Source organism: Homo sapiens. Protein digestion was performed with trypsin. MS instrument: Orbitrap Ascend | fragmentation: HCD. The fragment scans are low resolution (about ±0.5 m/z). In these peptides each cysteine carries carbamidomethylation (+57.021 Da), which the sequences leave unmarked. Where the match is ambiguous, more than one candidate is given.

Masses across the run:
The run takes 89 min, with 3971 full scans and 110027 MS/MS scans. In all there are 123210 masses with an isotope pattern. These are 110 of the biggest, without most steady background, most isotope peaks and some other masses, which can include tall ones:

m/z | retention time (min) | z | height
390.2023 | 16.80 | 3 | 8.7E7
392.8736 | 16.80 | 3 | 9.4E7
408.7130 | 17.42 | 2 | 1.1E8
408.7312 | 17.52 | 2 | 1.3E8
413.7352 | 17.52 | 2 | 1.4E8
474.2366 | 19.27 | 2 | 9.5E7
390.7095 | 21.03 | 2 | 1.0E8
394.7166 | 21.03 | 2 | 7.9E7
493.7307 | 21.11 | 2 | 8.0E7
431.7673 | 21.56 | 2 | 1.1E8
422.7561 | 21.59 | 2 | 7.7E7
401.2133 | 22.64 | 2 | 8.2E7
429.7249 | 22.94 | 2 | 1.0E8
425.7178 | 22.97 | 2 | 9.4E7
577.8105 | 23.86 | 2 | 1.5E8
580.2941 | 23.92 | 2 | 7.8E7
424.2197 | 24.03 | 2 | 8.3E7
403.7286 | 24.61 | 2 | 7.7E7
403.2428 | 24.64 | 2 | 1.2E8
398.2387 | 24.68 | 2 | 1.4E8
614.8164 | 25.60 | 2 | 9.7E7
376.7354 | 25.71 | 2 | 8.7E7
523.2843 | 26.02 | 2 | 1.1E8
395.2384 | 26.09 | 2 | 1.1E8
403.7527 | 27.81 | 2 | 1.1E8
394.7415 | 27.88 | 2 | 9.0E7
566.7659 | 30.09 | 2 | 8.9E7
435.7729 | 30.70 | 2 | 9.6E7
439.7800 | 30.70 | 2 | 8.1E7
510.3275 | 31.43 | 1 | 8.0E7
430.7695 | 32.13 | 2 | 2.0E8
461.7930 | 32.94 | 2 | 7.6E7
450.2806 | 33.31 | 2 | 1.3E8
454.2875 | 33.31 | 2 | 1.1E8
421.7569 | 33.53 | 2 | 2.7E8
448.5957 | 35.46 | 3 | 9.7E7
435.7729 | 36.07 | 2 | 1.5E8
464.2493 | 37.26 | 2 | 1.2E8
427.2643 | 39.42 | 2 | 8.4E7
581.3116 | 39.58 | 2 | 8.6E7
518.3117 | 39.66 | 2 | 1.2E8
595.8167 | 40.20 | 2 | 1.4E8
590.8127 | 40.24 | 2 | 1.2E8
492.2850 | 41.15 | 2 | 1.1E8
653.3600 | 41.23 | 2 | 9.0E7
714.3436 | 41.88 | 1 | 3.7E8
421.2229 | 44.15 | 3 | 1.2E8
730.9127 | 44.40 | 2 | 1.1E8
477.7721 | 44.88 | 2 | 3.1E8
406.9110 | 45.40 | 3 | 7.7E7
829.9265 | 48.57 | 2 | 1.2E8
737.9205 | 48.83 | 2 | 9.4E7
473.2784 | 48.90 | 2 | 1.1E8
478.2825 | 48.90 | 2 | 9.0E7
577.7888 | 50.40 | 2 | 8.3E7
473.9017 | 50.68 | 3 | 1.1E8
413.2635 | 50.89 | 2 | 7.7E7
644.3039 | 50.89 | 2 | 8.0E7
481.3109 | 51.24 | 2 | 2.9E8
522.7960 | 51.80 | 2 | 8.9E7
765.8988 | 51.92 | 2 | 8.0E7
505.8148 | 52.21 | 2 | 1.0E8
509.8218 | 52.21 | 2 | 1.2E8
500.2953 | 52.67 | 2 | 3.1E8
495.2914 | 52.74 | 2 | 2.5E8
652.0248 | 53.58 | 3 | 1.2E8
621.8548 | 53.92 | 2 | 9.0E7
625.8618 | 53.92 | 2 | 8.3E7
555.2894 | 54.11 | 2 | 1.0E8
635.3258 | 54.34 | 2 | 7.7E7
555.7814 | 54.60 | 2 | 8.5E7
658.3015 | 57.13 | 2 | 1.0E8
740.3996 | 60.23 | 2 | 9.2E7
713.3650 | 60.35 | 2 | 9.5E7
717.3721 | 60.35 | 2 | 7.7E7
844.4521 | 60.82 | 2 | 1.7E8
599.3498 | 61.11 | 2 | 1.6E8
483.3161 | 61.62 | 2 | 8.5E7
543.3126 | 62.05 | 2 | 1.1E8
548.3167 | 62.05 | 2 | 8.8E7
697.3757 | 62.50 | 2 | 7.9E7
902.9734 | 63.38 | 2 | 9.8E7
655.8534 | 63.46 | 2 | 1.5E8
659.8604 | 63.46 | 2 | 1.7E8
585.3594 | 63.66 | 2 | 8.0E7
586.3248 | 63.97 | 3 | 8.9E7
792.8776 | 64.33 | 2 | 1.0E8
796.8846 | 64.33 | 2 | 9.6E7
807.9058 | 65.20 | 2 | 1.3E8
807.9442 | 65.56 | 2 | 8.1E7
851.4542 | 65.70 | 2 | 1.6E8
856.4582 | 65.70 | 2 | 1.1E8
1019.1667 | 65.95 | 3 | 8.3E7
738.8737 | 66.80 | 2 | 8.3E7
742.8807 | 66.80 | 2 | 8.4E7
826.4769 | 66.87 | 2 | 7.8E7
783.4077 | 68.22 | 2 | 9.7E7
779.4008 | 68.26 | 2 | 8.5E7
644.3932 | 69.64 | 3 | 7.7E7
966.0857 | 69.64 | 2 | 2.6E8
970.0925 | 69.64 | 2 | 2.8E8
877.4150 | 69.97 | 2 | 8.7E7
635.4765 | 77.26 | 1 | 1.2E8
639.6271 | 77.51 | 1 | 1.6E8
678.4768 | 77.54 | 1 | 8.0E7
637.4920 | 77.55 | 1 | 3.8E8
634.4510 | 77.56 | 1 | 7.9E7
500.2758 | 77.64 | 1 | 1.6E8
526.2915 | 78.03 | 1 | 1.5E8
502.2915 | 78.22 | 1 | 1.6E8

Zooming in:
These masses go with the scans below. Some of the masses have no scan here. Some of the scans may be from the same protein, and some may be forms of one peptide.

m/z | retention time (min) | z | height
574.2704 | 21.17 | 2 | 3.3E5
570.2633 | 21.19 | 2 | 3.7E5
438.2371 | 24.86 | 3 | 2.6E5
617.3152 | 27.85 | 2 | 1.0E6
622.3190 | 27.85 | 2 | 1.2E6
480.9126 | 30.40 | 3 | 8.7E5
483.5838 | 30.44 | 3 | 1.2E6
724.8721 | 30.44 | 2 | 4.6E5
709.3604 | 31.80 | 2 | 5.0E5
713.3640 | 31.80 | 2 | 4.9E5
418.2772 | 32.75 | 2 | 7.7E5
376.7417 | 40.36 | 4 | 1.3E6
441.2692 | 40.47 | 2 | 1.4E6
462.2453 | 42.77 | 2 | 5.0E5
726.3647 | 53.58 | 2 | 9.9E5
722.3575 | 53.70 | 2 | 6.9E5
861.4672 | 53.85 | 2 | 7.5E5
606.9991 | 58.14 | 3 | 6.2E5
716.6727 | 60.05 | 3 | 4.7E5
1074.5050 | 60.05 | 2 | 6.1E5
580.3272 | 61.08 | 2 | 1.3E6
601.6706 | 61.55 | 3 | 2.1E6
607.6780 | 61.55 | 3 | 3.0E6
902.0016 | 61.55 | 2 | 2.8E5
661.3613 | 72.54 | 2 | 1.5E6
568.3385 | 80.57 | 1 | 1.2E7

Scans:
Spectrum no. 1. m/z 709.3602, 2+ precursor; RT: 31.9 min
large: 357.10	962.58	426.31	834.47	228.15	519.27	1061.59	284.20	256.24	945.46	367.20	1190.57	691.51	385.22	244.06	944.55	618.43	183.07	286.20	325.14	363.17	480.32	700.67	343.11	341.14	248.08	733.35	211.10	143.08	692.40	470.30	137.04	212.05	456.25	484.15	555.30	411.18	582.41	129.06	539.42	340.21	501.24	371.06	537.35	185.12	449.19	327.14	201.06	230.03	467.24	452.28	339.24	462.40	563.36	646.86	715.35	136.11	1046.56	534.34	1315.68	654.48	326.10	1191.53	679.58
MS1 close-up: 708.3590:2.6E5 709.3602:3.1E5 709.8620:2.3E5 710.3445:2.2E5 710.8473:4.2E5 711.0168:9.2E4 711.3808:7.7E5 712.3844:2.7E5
Assignment: INEVQTDVGVDTK
Estimated confidence: almost certain, 99%
Next best: none found
Protein: Twinfilin-1 (TWF1, Q12792)
Annotation:
b3: 357.10
y9: 962.58
y8: 834.47
b2: 228.15
y5: 519.27
y10: 1061.59
y7^2+: 367.20
y11: 1190.57
y6: 618.43
y3: 363.17
prec-18^2+: 700.67
y2: 248.08
y7: 733.35
b2-17: 211.10
b4: 456.25
y1-18: 129.06
b3-17: 340.21
y5-18: 501.24
b3-18: 339.24
y4: 462.40
y7-18: 715.35
y11 isotope: 1191.53

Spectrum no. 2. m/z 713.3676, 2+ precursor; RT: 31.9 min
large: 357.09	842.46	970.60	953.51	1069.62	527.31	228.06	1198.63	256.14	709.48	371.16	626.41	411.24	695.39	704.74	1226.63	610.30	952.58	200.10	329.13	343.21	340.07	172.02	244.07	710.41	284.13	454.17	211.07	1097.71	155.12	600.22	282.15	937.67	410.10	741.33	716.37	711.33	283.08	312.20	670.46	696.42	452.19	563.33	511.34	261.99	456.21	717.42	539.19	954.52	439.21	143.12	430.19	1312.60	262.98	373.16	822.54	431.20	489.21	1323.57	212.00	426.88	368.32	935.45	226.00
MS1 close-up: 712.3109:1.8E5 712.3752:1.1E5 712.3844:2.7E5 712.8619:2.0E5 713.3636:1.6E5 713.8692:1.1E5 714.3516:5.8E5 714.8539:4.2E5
Compared with scan 1, the neutral mass is about 8.01 Da heavier. Shared peaks include that scan's b2, b3 and b4. Shifted by that mass: that scan's y2 to 256.14, y3 to 371.16, y5 to 527.31, y6 to 626.41, y7 to 741.33.
Assignment: INEVQTDVGVDTK(+8.01)
Estimated confidence: almost certain, 99%
Next best: none found
Protein: Twinfilin-1 (TWF1, Q12792)
Annotation:
b3: 357.09
y8: 842.46
y9: 970.60
y9-17: 953.51
y10: 1069.62
y5: 527.31
b2: 228.06
y11: 1198.63
y2: 256.14
y3: 371.16
y6: 626.41
prec-18^2+: 704.74
a2: 200.10
a3: 329.13
b3-17: 340.07
b2-17: 211.07
y1: 155.12
y7: 741.33
y4-18: 452.19
b4: 456.21
y9-17 isotope: 954.52
b4-17: 439.21
y12: 1312.60

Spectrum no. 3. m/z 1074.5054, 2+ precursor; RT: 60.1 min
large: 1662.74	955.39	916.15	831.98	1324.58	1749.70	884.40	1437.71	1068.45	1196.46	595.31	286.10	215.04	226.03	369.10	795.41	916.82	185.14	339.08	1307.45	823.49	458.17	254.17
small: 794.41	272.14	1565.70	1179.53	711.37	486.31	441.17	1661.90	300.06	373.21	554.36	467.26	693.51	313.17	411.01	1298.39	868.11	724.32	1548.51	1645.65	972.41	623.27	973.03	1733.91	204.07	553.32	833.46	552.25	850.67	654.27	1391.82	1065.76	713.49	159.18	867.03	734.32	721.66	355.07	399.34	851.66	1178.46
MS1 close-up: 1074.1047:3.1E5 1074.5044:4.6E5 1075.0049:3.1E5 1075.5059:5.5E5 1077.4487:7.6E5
Assignment: VDALSPQLQQLACECYSR(+10.01)
Estimated confidence: almost certain, 99%
Next best: none found
Protein: Proline-, glutamic acid- and leucine-rich protein 1 (PELP1, Q8IZL8)
Annotation:
y13: 1662.74
y7: 955.39
y13^2+: 831.98
y10: 1324.58
y14: 1749.70
y6: 884.40
y11: 1437.71
y8: 1068.45
y9: 1196.46
y4: 595.31
b3: 286.10
b2: 215.04
y1: 185.14
y10-17: 1307.45
a5: 458.17
y2-18: 254.17
y2: 272.14
y12: 1565.70
y9-17: 1179.53
b7: 711.37
b5: 486.31
b7-18: 693.51
y5: 724.32
y13-17: 1645.65
b4: 399.34
y9-18: 1178.46

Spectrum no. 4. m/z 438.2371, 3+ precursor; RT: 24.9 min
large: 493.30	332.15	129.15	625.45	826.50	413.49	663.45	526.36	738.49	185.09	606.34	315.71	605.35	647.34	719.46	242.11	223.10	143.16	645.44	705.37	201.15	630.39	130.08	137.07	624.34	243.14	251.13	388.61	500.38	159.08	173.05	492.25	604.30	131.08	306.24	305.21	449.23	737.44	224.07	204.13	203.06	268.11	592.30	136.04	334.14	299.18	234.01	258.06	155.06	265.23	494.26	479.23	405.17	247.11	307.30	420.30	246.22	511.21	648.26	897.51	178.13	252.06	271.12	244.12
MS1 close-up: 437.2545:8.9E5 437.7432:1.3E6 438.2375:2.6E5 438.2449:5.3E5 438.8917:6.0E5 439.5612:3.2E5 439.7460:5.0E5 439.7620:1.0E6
Assignment: TGSAVAPVHPPNR(+10.01)
Estimated confidence: almost certain, 99%
Next best: none found
Protein: Proline-, glutamic acid- and leucine-rich protein 1 (PELP1, Q8IZL8)
Annotation:
y4: 493.30
y7: 826.50
y1: 185.09
y12^2+: 606.34
y5^2+: 315.71
y5: 630.39
b2: 159.08
y8^2+: 449.23
y2: 299.18
y4 isotope: 494.26
b3: 246.22
y8: 897.51

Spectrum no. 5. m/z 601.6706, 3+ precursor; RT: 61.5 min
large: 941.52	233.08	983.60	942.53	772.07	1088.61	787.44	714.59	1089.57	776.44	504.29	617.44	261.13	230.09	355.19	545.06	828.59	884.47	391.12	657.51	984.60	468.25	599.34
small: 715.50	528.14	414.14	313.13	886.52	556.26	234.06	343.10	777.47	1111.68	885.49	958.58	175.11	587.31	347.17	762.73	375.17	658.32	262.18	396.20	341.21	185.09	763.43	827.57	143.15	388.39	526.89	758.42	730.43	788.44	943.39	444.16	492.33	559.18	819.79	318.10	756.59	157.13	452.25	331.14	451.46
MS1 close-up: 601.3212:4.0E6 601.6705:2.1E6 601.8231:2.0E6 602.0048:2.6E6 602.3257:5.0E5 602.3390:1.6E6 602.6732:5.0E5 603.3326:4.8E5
Assignment: FLNDTTKPVGLLLSER
Estimated confidence: almost certain, 99%
Next best: none found
Protein: BRCA2 and CDKN1A-interacting protein (BCCIP, Q9P287)
Annotation:
a2: 233.08
y9: 983.60
y14^2+: 772.07
y7: 787.44
y4: 504.29
y5: 617.44
b2: 261.13
y15^2+: 828.59
y3: 391.12
y12^2+: 657.51
y9 isotope: 984.60
y5-18: 599.34
y8: 886.52
y10^2+: 556.26
y10: 1111.68
y1: 175.11
a3: 347.17
b3: 375.17
y6: 730.43
y7 isotope: 788.44
y9^2+: 492.33
y1-18: 157.13

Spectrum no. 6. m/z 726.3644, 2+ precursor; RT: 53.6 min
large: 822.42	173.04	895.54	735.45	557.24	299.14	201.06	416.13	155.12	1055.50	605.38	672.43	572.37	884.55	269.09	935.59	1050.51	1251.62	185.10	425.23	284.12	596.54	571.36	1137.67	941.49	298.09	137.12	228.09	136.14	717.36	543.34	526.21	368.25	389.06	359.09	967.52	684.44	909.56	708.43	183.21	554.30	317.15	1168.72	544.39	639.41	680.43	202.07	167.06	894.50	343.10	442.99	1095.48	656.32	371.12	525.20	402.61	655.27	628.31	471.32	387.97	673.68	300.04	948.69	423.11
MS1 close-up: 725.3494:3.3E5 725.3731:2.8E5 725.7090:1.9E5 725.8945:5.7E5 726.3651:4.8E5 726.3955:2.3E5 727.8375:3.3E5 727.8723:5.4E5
Assignment: SLNSDISYFGVGGK(+8.01)
Estimated confidence: almost certain, 99%
Next best: none found
Protein: Structural maintenance of chromosomes flexible hinge domain-containing protein 1 (SMCHD1, A6NHR9)
Annotation:
y8: 822.42
a2: 173.04
y7: 735.45
b2: 201.06
y1: 155.12
y6: 572.37
y3: 269.09
y9: 935.59
y10: 1050.51
y12: 1251.62
y5: 425.23
y11: 1137.67
b3-17: 298.09
y1-18: 137.12
imm(Y): 136.14
y4: 368.25
b2-18: 183.21
y6-18: 554.30

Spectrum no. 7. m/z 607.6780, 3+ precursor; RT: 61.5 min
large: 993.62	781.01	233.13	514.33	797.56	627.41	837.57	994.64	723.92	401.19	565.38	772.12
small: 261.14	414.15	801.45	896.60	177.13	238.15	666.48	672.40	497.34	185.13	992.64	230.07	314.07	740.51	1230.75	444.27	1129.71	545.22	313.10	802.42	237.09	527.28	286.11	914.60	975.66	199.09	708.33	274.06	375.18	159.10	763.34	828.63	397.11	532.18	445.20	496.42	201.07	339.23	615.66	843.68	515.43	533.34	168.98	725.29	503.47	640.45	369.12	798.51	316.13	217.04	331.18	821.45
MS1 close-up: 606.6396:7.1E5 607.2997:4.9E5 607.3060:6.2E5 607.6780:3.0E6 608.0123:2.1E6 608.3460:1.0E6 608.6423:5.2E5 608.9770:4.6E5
Compared with scan 5, this peptide measures about 18.02 Da heavier. The peaks in common include that scan's b2 and b3. Shifted by that mass, divided by the ion's charge: scan 5's y10 to 1129.71, y10^2+ to 565.38, y12^2+ to 666.48, y14^2+ to 781.01, y15^2+ to 837.57.
Assignment: FLNDTTK(+8.01)PVGLLLSER(+10.01)
Estimated confidence: almost certain, 99%
Next best: none found
Protein: BRCA2 and CDKN1A-interacting protein (BCCIP, Q9P287)
Annotation:
y9: 993.62
y14^2+: 781.01
a2: 233.13
y4: 514.33
y7: 797.56
y5: 627.41
y15^2+: 837.57
y9 isotope: 994.64
y13^2+: 723.92
y3: 401.19
y10^2+: 565.38
y14-18^2+: 772.12
b2: 261.14
y8: 896.60
y12^2+: 666.48
y9^2+: 497.34
y1: 185.13
y6: 740.51
y11: 1230.75
y10: 1129.71
b3: 375.18
y4 isotope: 515.43
y7 isotope: 798.51

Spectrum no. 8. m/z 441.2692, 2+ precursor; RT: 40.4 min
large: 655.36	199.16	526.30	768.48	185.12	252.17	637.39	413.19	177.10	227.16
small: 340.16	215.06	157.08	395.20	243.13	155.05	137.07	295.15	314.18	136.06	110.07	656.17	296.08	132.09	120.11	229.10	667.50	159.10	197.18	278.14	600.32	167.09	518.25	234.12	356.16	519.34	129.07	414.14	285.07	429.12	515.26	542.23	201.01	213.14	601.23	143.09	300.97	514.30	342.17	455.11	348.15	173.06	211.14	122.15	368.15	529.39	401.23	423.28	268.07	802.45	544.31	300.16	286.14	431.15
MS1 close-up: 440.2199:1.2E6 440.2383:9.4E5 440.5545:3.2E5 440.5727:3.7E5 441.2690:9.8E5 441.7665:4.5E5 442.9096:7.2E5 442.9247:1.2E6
Assignment: LLEIVER(+10.01)
Estimated confidence: almost certain, 99%
Next best: none found
Protein: Twinfilin-1 (TWF1, Q12792)
Annotation:
y5: 655.36
a2: 199.16
y4: 526.30
y6: 768.48
y1: 185.12
y5-18: 637.39
y3: 413.19
b2: 227.16
y3-18: 395.20
y2: 314.18
y5 isotope: 656.17
y1-18: 167.09
b3: 356.16
y3 isotope: 414.14

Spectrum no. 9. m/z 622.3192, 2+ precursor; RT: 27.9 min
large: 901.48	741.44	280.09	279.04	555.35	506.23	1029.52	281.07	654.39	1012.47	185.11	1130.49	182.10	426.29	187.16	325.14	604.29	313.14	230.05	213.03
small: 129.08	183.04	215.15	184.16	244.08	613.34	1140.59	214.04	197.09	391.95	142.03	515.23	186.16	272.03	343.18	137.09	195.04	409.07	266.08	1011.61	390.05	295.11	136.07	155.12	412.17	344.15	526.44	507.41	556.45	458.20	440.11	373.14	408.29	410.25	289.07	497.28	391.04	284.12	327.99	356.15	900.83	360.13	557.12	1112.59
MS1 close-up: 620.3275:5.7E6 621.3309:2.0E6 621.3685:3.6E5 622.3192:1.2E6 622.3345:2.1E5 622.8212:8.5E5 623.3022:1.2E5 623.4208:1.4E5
Assignment: ITQCSVEIQR(+10.01)
Estimated confidence: almost certain, 99%
Next best: none found
Protein: Syntaxin-7 (STX7, O15400)
Annotation:
y7: 901.48
y6: 741.44
y4: 555.35
y8-18^2+: 506.23
y8: 1029.52
y5: 654.39
y8-17: 1012.47
y1: 185.11
y9: 1130.49
y3: 426.29
a2: 187.16
b3-18: 325.14
y2: 313.14
b2: 215.15
prec-18^2+: 613.34
b2-18: 197.09
y8^2+: 515.23
b3: 343.18
y2-18: 295.11
y4 isotope: 556.45
y3-18: 408.29
y9-18: 1112.59

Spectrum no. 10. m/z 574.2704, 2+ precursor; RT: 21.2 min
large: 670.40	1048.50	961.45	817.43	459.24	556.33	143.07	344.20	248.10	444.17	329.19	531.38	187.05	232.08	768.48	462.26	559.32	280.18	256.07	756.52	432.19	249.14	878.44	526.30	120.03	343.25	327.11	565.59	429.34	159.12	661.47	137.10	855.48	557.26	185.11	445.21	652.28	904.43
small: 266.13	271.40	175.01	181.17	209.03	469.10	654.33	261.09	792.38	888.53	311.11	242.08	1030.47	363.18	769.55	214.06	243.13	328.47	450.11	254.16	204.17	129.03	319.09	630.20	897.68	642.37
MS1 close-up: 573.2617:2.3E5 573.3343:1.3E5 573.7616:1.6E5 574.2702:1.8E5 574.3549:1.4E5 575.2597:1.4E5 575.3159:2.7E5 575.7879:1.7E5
Assignment: VSGSFPEDSSK(+8.01)
Estimated confidence: almost certain, 99%
Next best: none found
Protein: Syntaxin-7 (STX7, O15400)
Annotation:
y6: 670.40
y10: 1048.50
y9: 961.45
y7: 817.43
y4: 444.17
y3: 329.19
b2: 187.05
a9: 878.44
imm(F): 120.03
a2: 159.12
y1-18: 137.10
y6-18: 652.28
y8: 904.43
y2: 242.08
y10-18: 1030.47

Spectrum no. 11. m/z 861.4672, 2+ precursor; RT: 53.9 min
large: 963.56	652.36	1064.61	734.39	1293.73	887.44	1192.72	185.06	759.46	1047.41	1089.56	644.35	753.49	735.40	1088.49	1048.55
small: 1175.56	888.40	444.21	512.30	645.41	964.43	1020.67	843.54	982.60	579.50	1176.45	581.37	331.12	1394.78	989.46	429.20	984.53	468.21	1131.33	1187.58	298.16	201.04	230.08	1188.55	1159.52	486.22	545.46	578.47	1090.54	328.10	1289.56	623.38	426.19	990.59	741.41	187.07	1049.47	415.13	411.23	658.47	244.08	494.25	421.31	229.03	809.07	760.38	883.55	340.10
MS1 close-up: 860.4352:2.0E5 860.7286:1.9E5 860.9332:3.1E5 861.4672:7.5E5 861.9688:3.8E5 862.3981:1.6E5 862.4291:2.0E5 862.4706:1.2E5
Assignment: LDVTTQTPLTPEQLR(+10.01)
Estimated confidence: almost certain, 99%
Next best: none found
Protein: Alanine--tRNA ligase, mitochondrial (AARS2, Q5JTZ9)
Annotation:
y8: 963.56
y5: 652.36
y9: 1064.61
y11: 1293.73
y10: 1192.72
y1: 185.06
b7: 759.46
y6: 753.49
y10-17: 1175.56
b5-18: 512.30
y8 isotope: 964.43
y10-17 isotope: 1176.45
y12: 1394.78
b4: 429.20
y2: 298.16
b3: 328.10
y3: 426.19
b7-18: 741.41
b4-18: 411.23
b6: 658.47
b2: 229.03
b7 isotope: 760.38

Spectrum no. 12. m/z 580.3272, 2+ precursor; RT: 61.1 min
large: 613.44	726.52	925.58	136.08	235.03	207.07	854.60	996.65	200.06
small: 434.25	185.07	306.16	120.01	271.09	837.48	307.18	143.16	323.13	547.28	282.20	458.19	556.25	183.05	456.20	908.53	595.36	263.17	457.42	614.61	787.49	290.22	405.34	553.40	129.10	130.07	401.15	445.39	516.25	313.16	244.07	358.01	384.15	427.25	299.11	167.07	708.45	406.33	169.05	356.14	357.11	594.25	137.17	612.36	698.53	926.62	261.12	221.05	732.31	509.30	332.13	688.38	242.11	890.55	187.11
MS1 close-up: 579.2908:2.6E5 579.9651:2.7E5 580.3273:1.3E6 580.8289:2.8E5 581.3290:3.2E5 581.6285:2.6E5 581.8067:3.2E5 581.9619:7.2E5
Assignment: YAAQLPALFR(+10.01)
Estimated confidence: almost certain, 99%
Next best: none found
Protein: Proline-, glutamic acid- and leucine-rich protein 1 (PELP1, Q8IZL8)
Annotation:
y5: 613.44
y6: 726.52
y8: 925.58
b2: 235.03
a2: 207.07
y7: 854.60
y9: 996.65
b4: 434.25
y1: 185.07
b3: 306.16
y7-17: 837.48
b5: 547.28
y8-17: 908.53
y5-18: 595.36
y5 isotope: 614.61
y3: 445.39
y6-18: 708.45
y8 isotope: 926.62

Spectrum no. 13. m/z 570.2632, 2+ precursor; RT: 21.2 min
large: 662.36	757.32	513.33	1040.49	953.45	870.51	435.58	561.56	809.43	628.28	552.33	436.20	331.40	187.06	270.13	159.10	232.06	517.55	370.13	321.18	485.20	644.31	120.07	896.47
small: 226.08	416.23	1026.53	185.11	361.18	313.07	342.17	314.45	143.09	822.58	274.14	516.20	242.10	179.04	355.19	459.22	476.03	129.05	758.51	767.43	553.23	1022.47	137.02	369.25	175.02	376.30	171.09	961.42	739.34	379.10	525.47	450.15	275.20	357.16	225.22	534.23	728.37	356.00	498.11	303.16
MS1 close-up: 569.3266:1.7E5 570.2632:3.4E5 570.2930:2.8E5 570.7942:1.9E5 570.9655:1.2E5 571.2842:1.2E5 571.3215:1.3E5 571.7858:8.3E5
Compared with scan 10, this peptide measures about 8.01 Da lighter. Shared peaks include that scan's b2. Shifted by that mass: scan 10's y3 to 321.18, y4 to 436.20, y6 to 662.36, y7 to 809.43, y8 to 896.47.
Assignment: VSGSFPEDSSK
Estimated confidence: almost certain, 99%
Next best: none found
Protein: Syntaxin-7 (STX7, O15400)
Annotation:
y6: 662.36
y10: 1040.49
y9: 953.45
prec-18^2+: 561.56
y7: 809.43
y4: 436.20
b2: 187.06
a2: 159.10
y3: 321.18
y6-18: 644.31
imm(F): 120.07
y8: 896.47
b3-18: 226.08
b4-18: 313.07
y1-18: 129.05
y10-18: 1022.47

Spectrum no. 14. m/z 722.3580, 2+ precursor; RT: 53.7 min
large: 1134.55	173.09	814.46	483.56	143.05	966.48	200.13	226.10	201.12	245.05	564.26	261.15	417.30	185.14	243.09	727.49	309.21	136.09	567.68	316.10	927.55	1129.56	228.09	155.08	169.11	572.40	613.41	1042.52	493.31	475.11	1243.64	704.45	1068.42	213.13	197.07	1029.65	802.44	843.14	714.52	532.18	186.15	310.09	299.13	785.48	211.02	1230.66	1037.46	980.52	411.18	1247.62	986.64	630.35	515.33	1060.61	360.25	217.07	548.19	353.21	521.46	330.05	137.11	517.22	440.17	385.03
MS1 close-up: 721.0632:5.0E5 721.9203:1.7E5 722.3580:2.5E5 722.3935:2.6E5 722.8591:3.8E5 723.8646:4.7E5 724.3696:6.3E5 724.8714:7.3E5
Compared with scan 6, the neutral mass is about 8.01 Da lighter. Shifted by that mass: that scan's y3 to 261.15, y4 to 360.25, y5 to 417.30, y6 to 564.26, y7 to 727.49.
Assignment: SLNSDISYFGVGGK
Estimated confidence: almost certain, 99%
Next best: none found
Protein: Structural maintenance of chromosomes flexible hinge domain-containing protein 1 (SMCHD1, A6NHR9)
Annotation:
a2: 173.09
y8: 814.46
y6: 564.26
y3: 261.15
y5: 417.30
y3-18: 243.09
y7: 727.49
imm(Y): 136.09
y9: 927.55
y11: 1129.56
b6-17 or y12-18^2+: 613.41
y10: 1042.52
y12: 1243.64
b6: 630.35
y4: 360.25
b5: 517.22

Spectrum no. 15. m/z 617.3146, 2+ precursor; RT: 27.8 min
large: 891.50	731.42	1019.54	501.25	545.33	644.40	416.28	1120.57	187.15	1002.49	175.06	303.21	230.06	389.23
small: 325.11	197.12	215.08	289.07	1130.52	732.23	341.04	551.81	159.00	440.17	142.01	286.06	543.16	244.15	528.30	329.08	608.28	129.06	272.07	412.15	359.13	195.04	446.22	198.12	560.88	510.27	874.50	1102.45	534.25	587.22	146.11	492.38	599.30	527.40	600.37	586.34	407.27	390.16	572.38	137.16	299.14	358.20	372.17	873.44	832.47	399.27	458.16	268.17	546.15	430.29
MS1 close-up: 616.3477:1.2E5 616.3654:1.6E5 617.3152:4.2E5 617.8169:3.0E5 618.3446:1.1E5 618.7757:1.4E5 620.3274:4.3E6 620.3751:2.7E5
Compared with scan 9, this peptide measures about 10.01 Da lighter. The peaks in common include scan 9's b2. Shifted by that mass: scan 9's y1 to 175.06, y2 to 303.21, y3 to 416.28, y4 to 545.33, y5 to 644.40.
Assignment: ITQCSVEIQR
Estimated confidence: almost certain, 99%
Next best: none found
Protein: Syntaxin-7 (STX7, O15400)
Annotation:
y7: 891.50
y6: 731.42
y8: 1019.54
y8-18^2+: 501.25
y4: 545.33
y5: 644.40
y3: 416.28
y9: 1120.57
a2: 187.15
y8-17: 1002.49
y1: 175.06
y2: 303.21
b3-18: 325.11
b2-18: 197.12
b2: 215.08
y6 isotope: 732.23
y4-17: 528.30
y7^2+: 446.22
y9^2+: 560.88
y8^2+: 510.27
y7-17: 874.50
y4-18: 527.40
y7-18: 873.44
y3-17: 399.27
y4 isotope: 546.15

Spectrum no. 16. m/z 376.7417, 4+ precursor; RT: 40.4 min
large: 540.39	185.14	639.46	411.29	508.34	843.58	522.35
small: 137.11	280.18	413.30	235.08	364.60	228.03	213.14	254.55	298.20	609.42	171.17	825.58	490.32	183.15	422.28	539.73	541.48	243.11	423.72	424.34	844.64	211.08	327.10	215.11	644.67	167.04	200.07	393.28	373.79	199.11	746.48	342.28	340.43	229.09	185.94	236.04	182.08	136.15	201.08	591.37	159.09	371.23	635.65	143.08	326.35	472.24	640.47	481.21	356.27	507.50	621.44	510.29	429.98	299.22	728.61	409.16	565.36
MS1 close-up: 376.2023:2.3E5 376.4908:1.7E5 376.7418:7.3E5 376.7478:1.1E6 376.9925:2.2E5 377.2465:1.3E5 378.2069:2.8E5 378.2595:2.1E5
Assignment: VVQVVK(+8.01)PHTPLIR(+10.01)
Estimated confidence: almost certain, 99%
Next best: none found
Protein: Alpha-ketoglutarate dehydrogenase component 4 (KGD4, P82909)
Annotation:
y1: 185.14
y3: 411.29
y4: 508.34
y7: 843.58
y2-18: 280.18
y7-18^2+: 413.30
y2: 298.20
y5: 609.42
a2: 171.17
y7^2+: 422.28
y7 isotope: 844.64
y6^2+: 373.79
b2: 199.11
y6: 746.48

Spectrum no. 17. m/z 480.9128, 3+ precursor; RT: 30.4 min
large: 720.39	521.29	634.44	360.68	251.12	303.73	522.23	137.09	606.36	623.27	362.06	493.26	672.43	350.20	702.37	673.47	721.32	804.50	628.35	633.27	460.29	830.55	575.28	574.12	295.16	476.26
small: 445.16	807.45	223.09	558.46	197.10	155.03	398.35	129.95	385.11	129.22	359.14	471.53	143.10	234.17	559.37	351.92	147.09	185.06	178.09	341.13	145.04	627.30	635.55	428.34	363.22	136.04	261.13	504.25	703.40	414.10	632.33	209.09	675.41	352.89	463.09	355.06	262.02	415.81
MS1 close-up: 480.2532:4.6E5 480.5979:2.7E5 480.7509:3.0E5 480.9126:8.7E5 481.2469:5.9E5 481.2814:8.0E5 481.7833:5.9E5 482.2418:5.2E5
Assignment: LHVGNISPTCTNK
Estimated confidence: almost certain, 99%
Next best: none found
Protein: RNA-binding protein 4 (RBM4, Q9BWF3)
Annotation:
y6: 720.39
b5: 521.29
b6: 634.44
y6^2+: 360.68
b2: 251.12
y4: 522.23
y5: 623.27
y3: 362.06
a5: 493.26
b3: 350.20
b9^2+: 460.29
y7: 807.45
a2: 223.09
y1: 147.09
b6 isotope: 635.55
y2: 261.13

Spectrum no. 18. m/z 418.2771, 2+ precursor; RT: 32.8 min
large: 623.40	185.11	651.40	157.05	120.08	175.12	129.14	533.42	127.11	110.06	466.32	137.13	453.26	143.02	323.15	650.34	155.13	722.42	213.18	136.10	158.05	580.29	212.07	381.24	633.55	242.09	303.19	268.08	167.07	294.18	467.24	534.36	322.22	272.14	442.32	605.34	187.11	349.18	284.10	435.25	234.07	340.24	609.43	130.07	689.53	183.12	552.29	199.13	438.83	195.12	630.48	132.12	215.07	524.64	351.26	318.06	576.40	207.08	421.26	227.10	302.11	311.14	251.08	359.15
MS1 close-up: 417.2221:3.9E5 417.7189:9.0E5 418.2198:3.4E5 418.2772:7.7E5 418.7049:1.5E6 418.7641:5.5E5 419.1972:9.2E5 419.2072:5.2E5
Assignment: LVAVLQGK(+8.01)
Estimated confidence: almost certain, 99%
Next best: none found
Protein: Alanine--tRNA ligase, mitochondrial (AARS2, Q5JTZ9)
Annotation:
y6: 623.40
a2: 185.11
y1-18: 137.13
y4: 453.26
y3-17: 323.15
y1: 155.13
y7: 722.42
b2: 213.18
y2: 212.07
y3-18: 322.22
b3: 284.10
y3: 340.24
y5: 552.29
b2-18 or y2-17: 195.12

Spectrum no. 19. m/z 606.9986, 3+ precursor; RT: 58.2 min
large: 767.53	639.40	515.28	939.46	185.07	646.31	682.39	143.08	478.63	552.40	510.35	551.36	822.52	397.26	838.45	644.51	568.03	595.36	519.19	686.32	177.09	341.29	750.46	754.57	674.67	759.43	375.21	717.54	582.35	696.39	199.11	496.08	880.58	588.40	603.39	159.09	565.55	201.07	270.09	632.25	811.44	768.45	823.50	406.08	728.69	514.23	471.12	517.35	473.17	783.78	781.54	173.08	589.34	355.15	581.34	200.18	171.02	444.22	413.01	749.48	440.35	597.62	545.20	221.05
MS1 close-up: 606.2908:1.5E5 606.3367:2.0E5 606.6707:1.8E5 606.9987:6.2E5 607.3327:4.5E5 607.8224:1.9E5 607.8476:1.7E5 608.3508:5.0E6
Assignment: K(+8.01)GTQCVEQIQELVLR(+10.01)
Estimated confidence: almost certain, 99%
Next best: none found
Protein: BRCA2 and CDKN1A-interacting protein (BCCIP, Q9P287)
Annotation:
y6: 767.53
y5: 639.40
b8: 939.46
y1: 185.07
b11-18^2+: 646.31
b6: 682.39
y4: 510.35
y3: 397.26
b2-17: 177.09
y6-17: 750.46
y3^2+: 199.11
y7: 880.58
b7: 811.44
y6 isotope: 768.45
y6-18: 749.48

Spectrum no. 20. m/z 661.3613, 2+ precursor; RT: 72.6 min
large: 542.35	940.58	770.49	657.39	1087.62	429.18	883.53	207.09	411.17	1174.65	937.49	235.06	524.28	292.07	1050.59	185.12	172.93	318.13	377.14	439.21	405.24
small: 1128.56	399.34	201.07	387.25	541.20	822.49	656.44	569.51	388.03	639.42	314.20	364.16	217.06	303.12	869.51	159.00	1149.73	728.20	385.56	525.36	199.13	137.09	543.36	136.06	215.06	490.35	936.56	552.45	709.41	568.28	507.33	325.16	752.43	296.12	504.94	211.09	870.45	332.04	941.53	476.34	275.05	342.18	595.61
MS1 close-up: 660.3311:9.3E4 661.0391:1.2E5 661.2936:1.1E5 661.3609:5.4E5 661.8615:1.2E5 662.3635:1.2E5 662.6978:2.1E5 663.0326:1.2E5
Assignment: FSFGLLDLPFR(+10.01)
Estimated confidence: almost certain, 99%
Next best: none found
Protein: Structural maintenance of chromosomes flexible hinge domain-containing protein 1 (SMCHD1, A6NHR9)
Annotation:
y4: 542.35
y8: 940.58
y6: 770.49
y5: 657.39
y9: 1087.62
y3: 429.18
y7: 883.53
a2: 207.09
a4: 411.17
y10: 1174.65
b2: 235.06
y4-18 or a5: 524.28
y1: 185.12
b4: 439.21
y5-18: 639.42
y2-18: 314.20
b3-18: 364.16
b2-18: 217.06
y4 isotope: 543.36
y8 isotope: 941.53

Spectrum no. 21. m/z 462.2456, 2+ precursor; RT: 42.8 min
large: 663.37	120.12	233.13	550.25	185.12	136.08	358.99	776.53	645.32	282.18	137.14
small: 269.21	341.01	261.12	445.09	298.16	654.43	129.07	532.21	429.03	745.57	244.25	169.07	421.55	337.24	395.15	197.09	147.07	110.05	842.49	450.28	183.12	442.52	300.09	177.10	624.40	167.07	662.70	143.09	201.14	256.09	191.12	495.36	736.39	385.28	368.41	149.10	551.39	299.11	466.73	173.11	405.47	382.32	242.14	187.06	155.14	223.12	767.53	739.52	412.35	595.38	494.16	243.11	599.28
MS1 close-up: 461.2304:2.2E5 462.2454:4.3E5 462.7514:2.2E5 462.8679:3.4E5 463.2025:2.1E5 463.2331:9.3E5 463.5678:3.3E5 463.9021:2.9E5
Assignment: FLISYDR(+10.01)
Estimated confidence: almost certain, 99%
Next best: none found
Protein: Phosphatidylinositol 5-phosphate 4-kinase type-2 gamma (PIP4K2C, Q8TBX8)
Annotation:
y5: 663.37
a2: 233.13
y4: 550.25
y1: 185.12
imm(Y): 136.08
y6: 776.53
y5-18: 645.32
y2-18: 282.18
b2: 261.12
y4-18: 532.21
y2: 300.09
b5: 624.40
y1-18: 167.07
y4 isotope: 551.39
b6: 739.52

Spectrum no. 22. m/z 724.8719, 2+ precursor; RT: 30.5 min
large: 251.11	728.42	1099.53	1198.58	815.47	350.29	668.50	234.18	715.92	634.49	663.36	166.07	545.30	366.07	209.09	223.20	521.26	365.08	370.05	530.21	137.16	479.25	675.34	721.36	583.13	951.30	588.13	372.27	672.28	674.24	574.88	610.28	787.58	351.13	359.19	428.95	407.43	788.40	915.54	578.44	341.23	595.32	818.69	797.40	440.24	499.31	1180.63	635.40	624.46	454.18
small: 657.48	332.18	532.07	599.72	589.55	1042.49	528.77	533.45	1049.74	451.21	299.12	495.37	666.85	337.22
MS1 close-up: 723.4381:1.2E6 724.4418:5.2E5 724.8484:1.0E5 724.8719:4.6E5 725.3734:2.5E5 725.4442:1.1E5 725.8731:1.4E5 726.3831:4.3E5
Against scan 17, this peptide measures about 8.01 Da heavier. Shared peaks include scan 17's b2, b3, b5 and b6. Shifted by that mass: scan 17's y4 to 530.21, y6 to 728.42, y7 to 815.47.
Assignment: LHVGNISPTCTNK(+8.01)
Estimated confidence: almost certain, 99%
Next best: none found
Protein: RNA-binding protein 4 (RBM4, Q9BWF3)
Annotation:
b2: 251.11
y6: 728.42
y10: 1099.53
y11: 1198.58
y7: 815.47
b3: 350.29
y12^2+: 668.50
prec-18^2+: 715.92
b6: 634.49
a2: 223.20
b5: 521.26
y4: 530.21
y1-18: 137.16
b7: 721.36
b3 isotope: 351.13
y7-18: 797.40
b11: 1180.63
b6 isotope: 635.40
b3-18: 332.18
y9: 1042.49

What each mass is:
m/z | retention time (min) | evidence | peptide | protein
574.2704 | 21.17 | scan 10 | VSGSFPEDSSK(+8.01) | STX7
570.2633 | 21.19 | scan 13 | VSGSFPEDSSK | STX7
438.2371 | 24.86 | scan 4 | TGSAVAPVHPPNR(+10.01) | PELP1
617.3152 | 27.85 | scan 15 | ITQCSVEIQR | STX7
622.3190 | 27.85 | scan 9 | ITQCSVEIQR(+10.01) | STX7
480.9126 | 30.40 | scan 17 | LHVGNISPTCTNK | RBM4
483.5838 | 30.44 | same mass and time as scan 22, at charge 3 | LHVGNISPTCTNK(+8.01) | RBM4
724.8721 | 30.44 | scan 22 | LHVGNISPTCTNK(+8.01) | RBM4
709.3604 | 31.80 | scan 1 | INEVQTDVGVDTK | TWF1
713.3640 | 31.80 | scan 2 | INEVQTDVGVDTK(+8.01) | TWF1
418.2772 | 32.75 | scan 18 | LVAVLQGK(+8.01) | AARS2
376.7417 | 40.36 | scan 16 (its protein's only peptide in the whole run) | VVQVVK(+8.01)PHTPLIR(+10.01) | KGD4 (rests on one peptide)
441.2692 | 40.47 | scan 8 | LLEIVER(+10.01) | TWF1
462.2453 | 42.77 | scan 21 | FLISYDR(+10.01) | PIP4K2C
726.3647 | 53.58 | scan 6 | SLNSDISYFGVGGK(+8.01) | SMCHD1
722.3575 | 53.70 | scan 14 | SLNSDISYFGVGGK | SMCHD1
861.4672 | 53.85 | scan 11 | LDVTTQTPLTPEQLR(+10.01) | AARS2
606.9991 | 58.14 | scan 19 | K(+8.01)GTQCVEQIQELVLR(+10.01) | BCCIP
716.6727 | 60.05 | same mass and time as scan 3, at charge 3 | VDALSPQLQQLACECYSR(+10.01) | PELP1
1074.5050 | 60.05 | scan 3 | VDALSPQLQQLACECYSR(+10.01) | PELP1
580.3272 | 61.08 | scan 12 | YAAQLPALFR(+10.01) | PELP1
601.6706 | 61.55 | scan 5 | FLNDTTKPVGLLLSER | BCCIP
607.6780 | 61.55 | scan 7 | FLNDTTK(+8.01)PVGLLLSER(+10.01) | BCCIP
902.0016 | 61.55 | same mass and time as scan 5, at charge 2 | FLNDTTKPVGLLLSER | BCCIP
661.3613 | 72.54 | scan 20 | FSFGLLDLPFR(+10.01) | SMCHD1
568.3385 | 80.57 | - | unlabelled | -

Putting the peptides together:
- Scans 1, 2 and 8: 2 peptides of Twinfilin-1 (TWF1, Q12792). These scans cover residues 159-171 and 279-285 of its 350 residues.
- Scans 3, 4 and 12: 3 peptides of Proline-, glutamic acid- and leucine-rich protein 1 (PELP1, Q8IZL8). These scans cover residues 49-61, 161-170 and 225-242 of its 1130 residues.
- Scans 5, 7 and 19: 2 peptides of BRCA2 and CDKN1A-interacting protein (BCCIP, Q9P287). These scans cover residues 137-151 and 168-183 of its 314 residues.
- Scans 6, 14 and 20: 2 peptides of Structural maintenance of chromosomes flexible hinge domain-containing protein 1 (SMCHD1, A6NHR9). These scans cover residues 227-240 and 826-836 of its 2005 residues.
- Scans 9, 10, 13 and 15: 2 peptides of Syntaxin-7 (STX7, O15400). These scans cover residues 25-34 and 128-138 of its 261 residues.
- Scans 11 and 18: 2 peptides of Alanine--tRNA ligase, mitochondrial (AARS2, Q5JTZ9). These scans cover residues 273-280 and 664-678 of its 985 residues.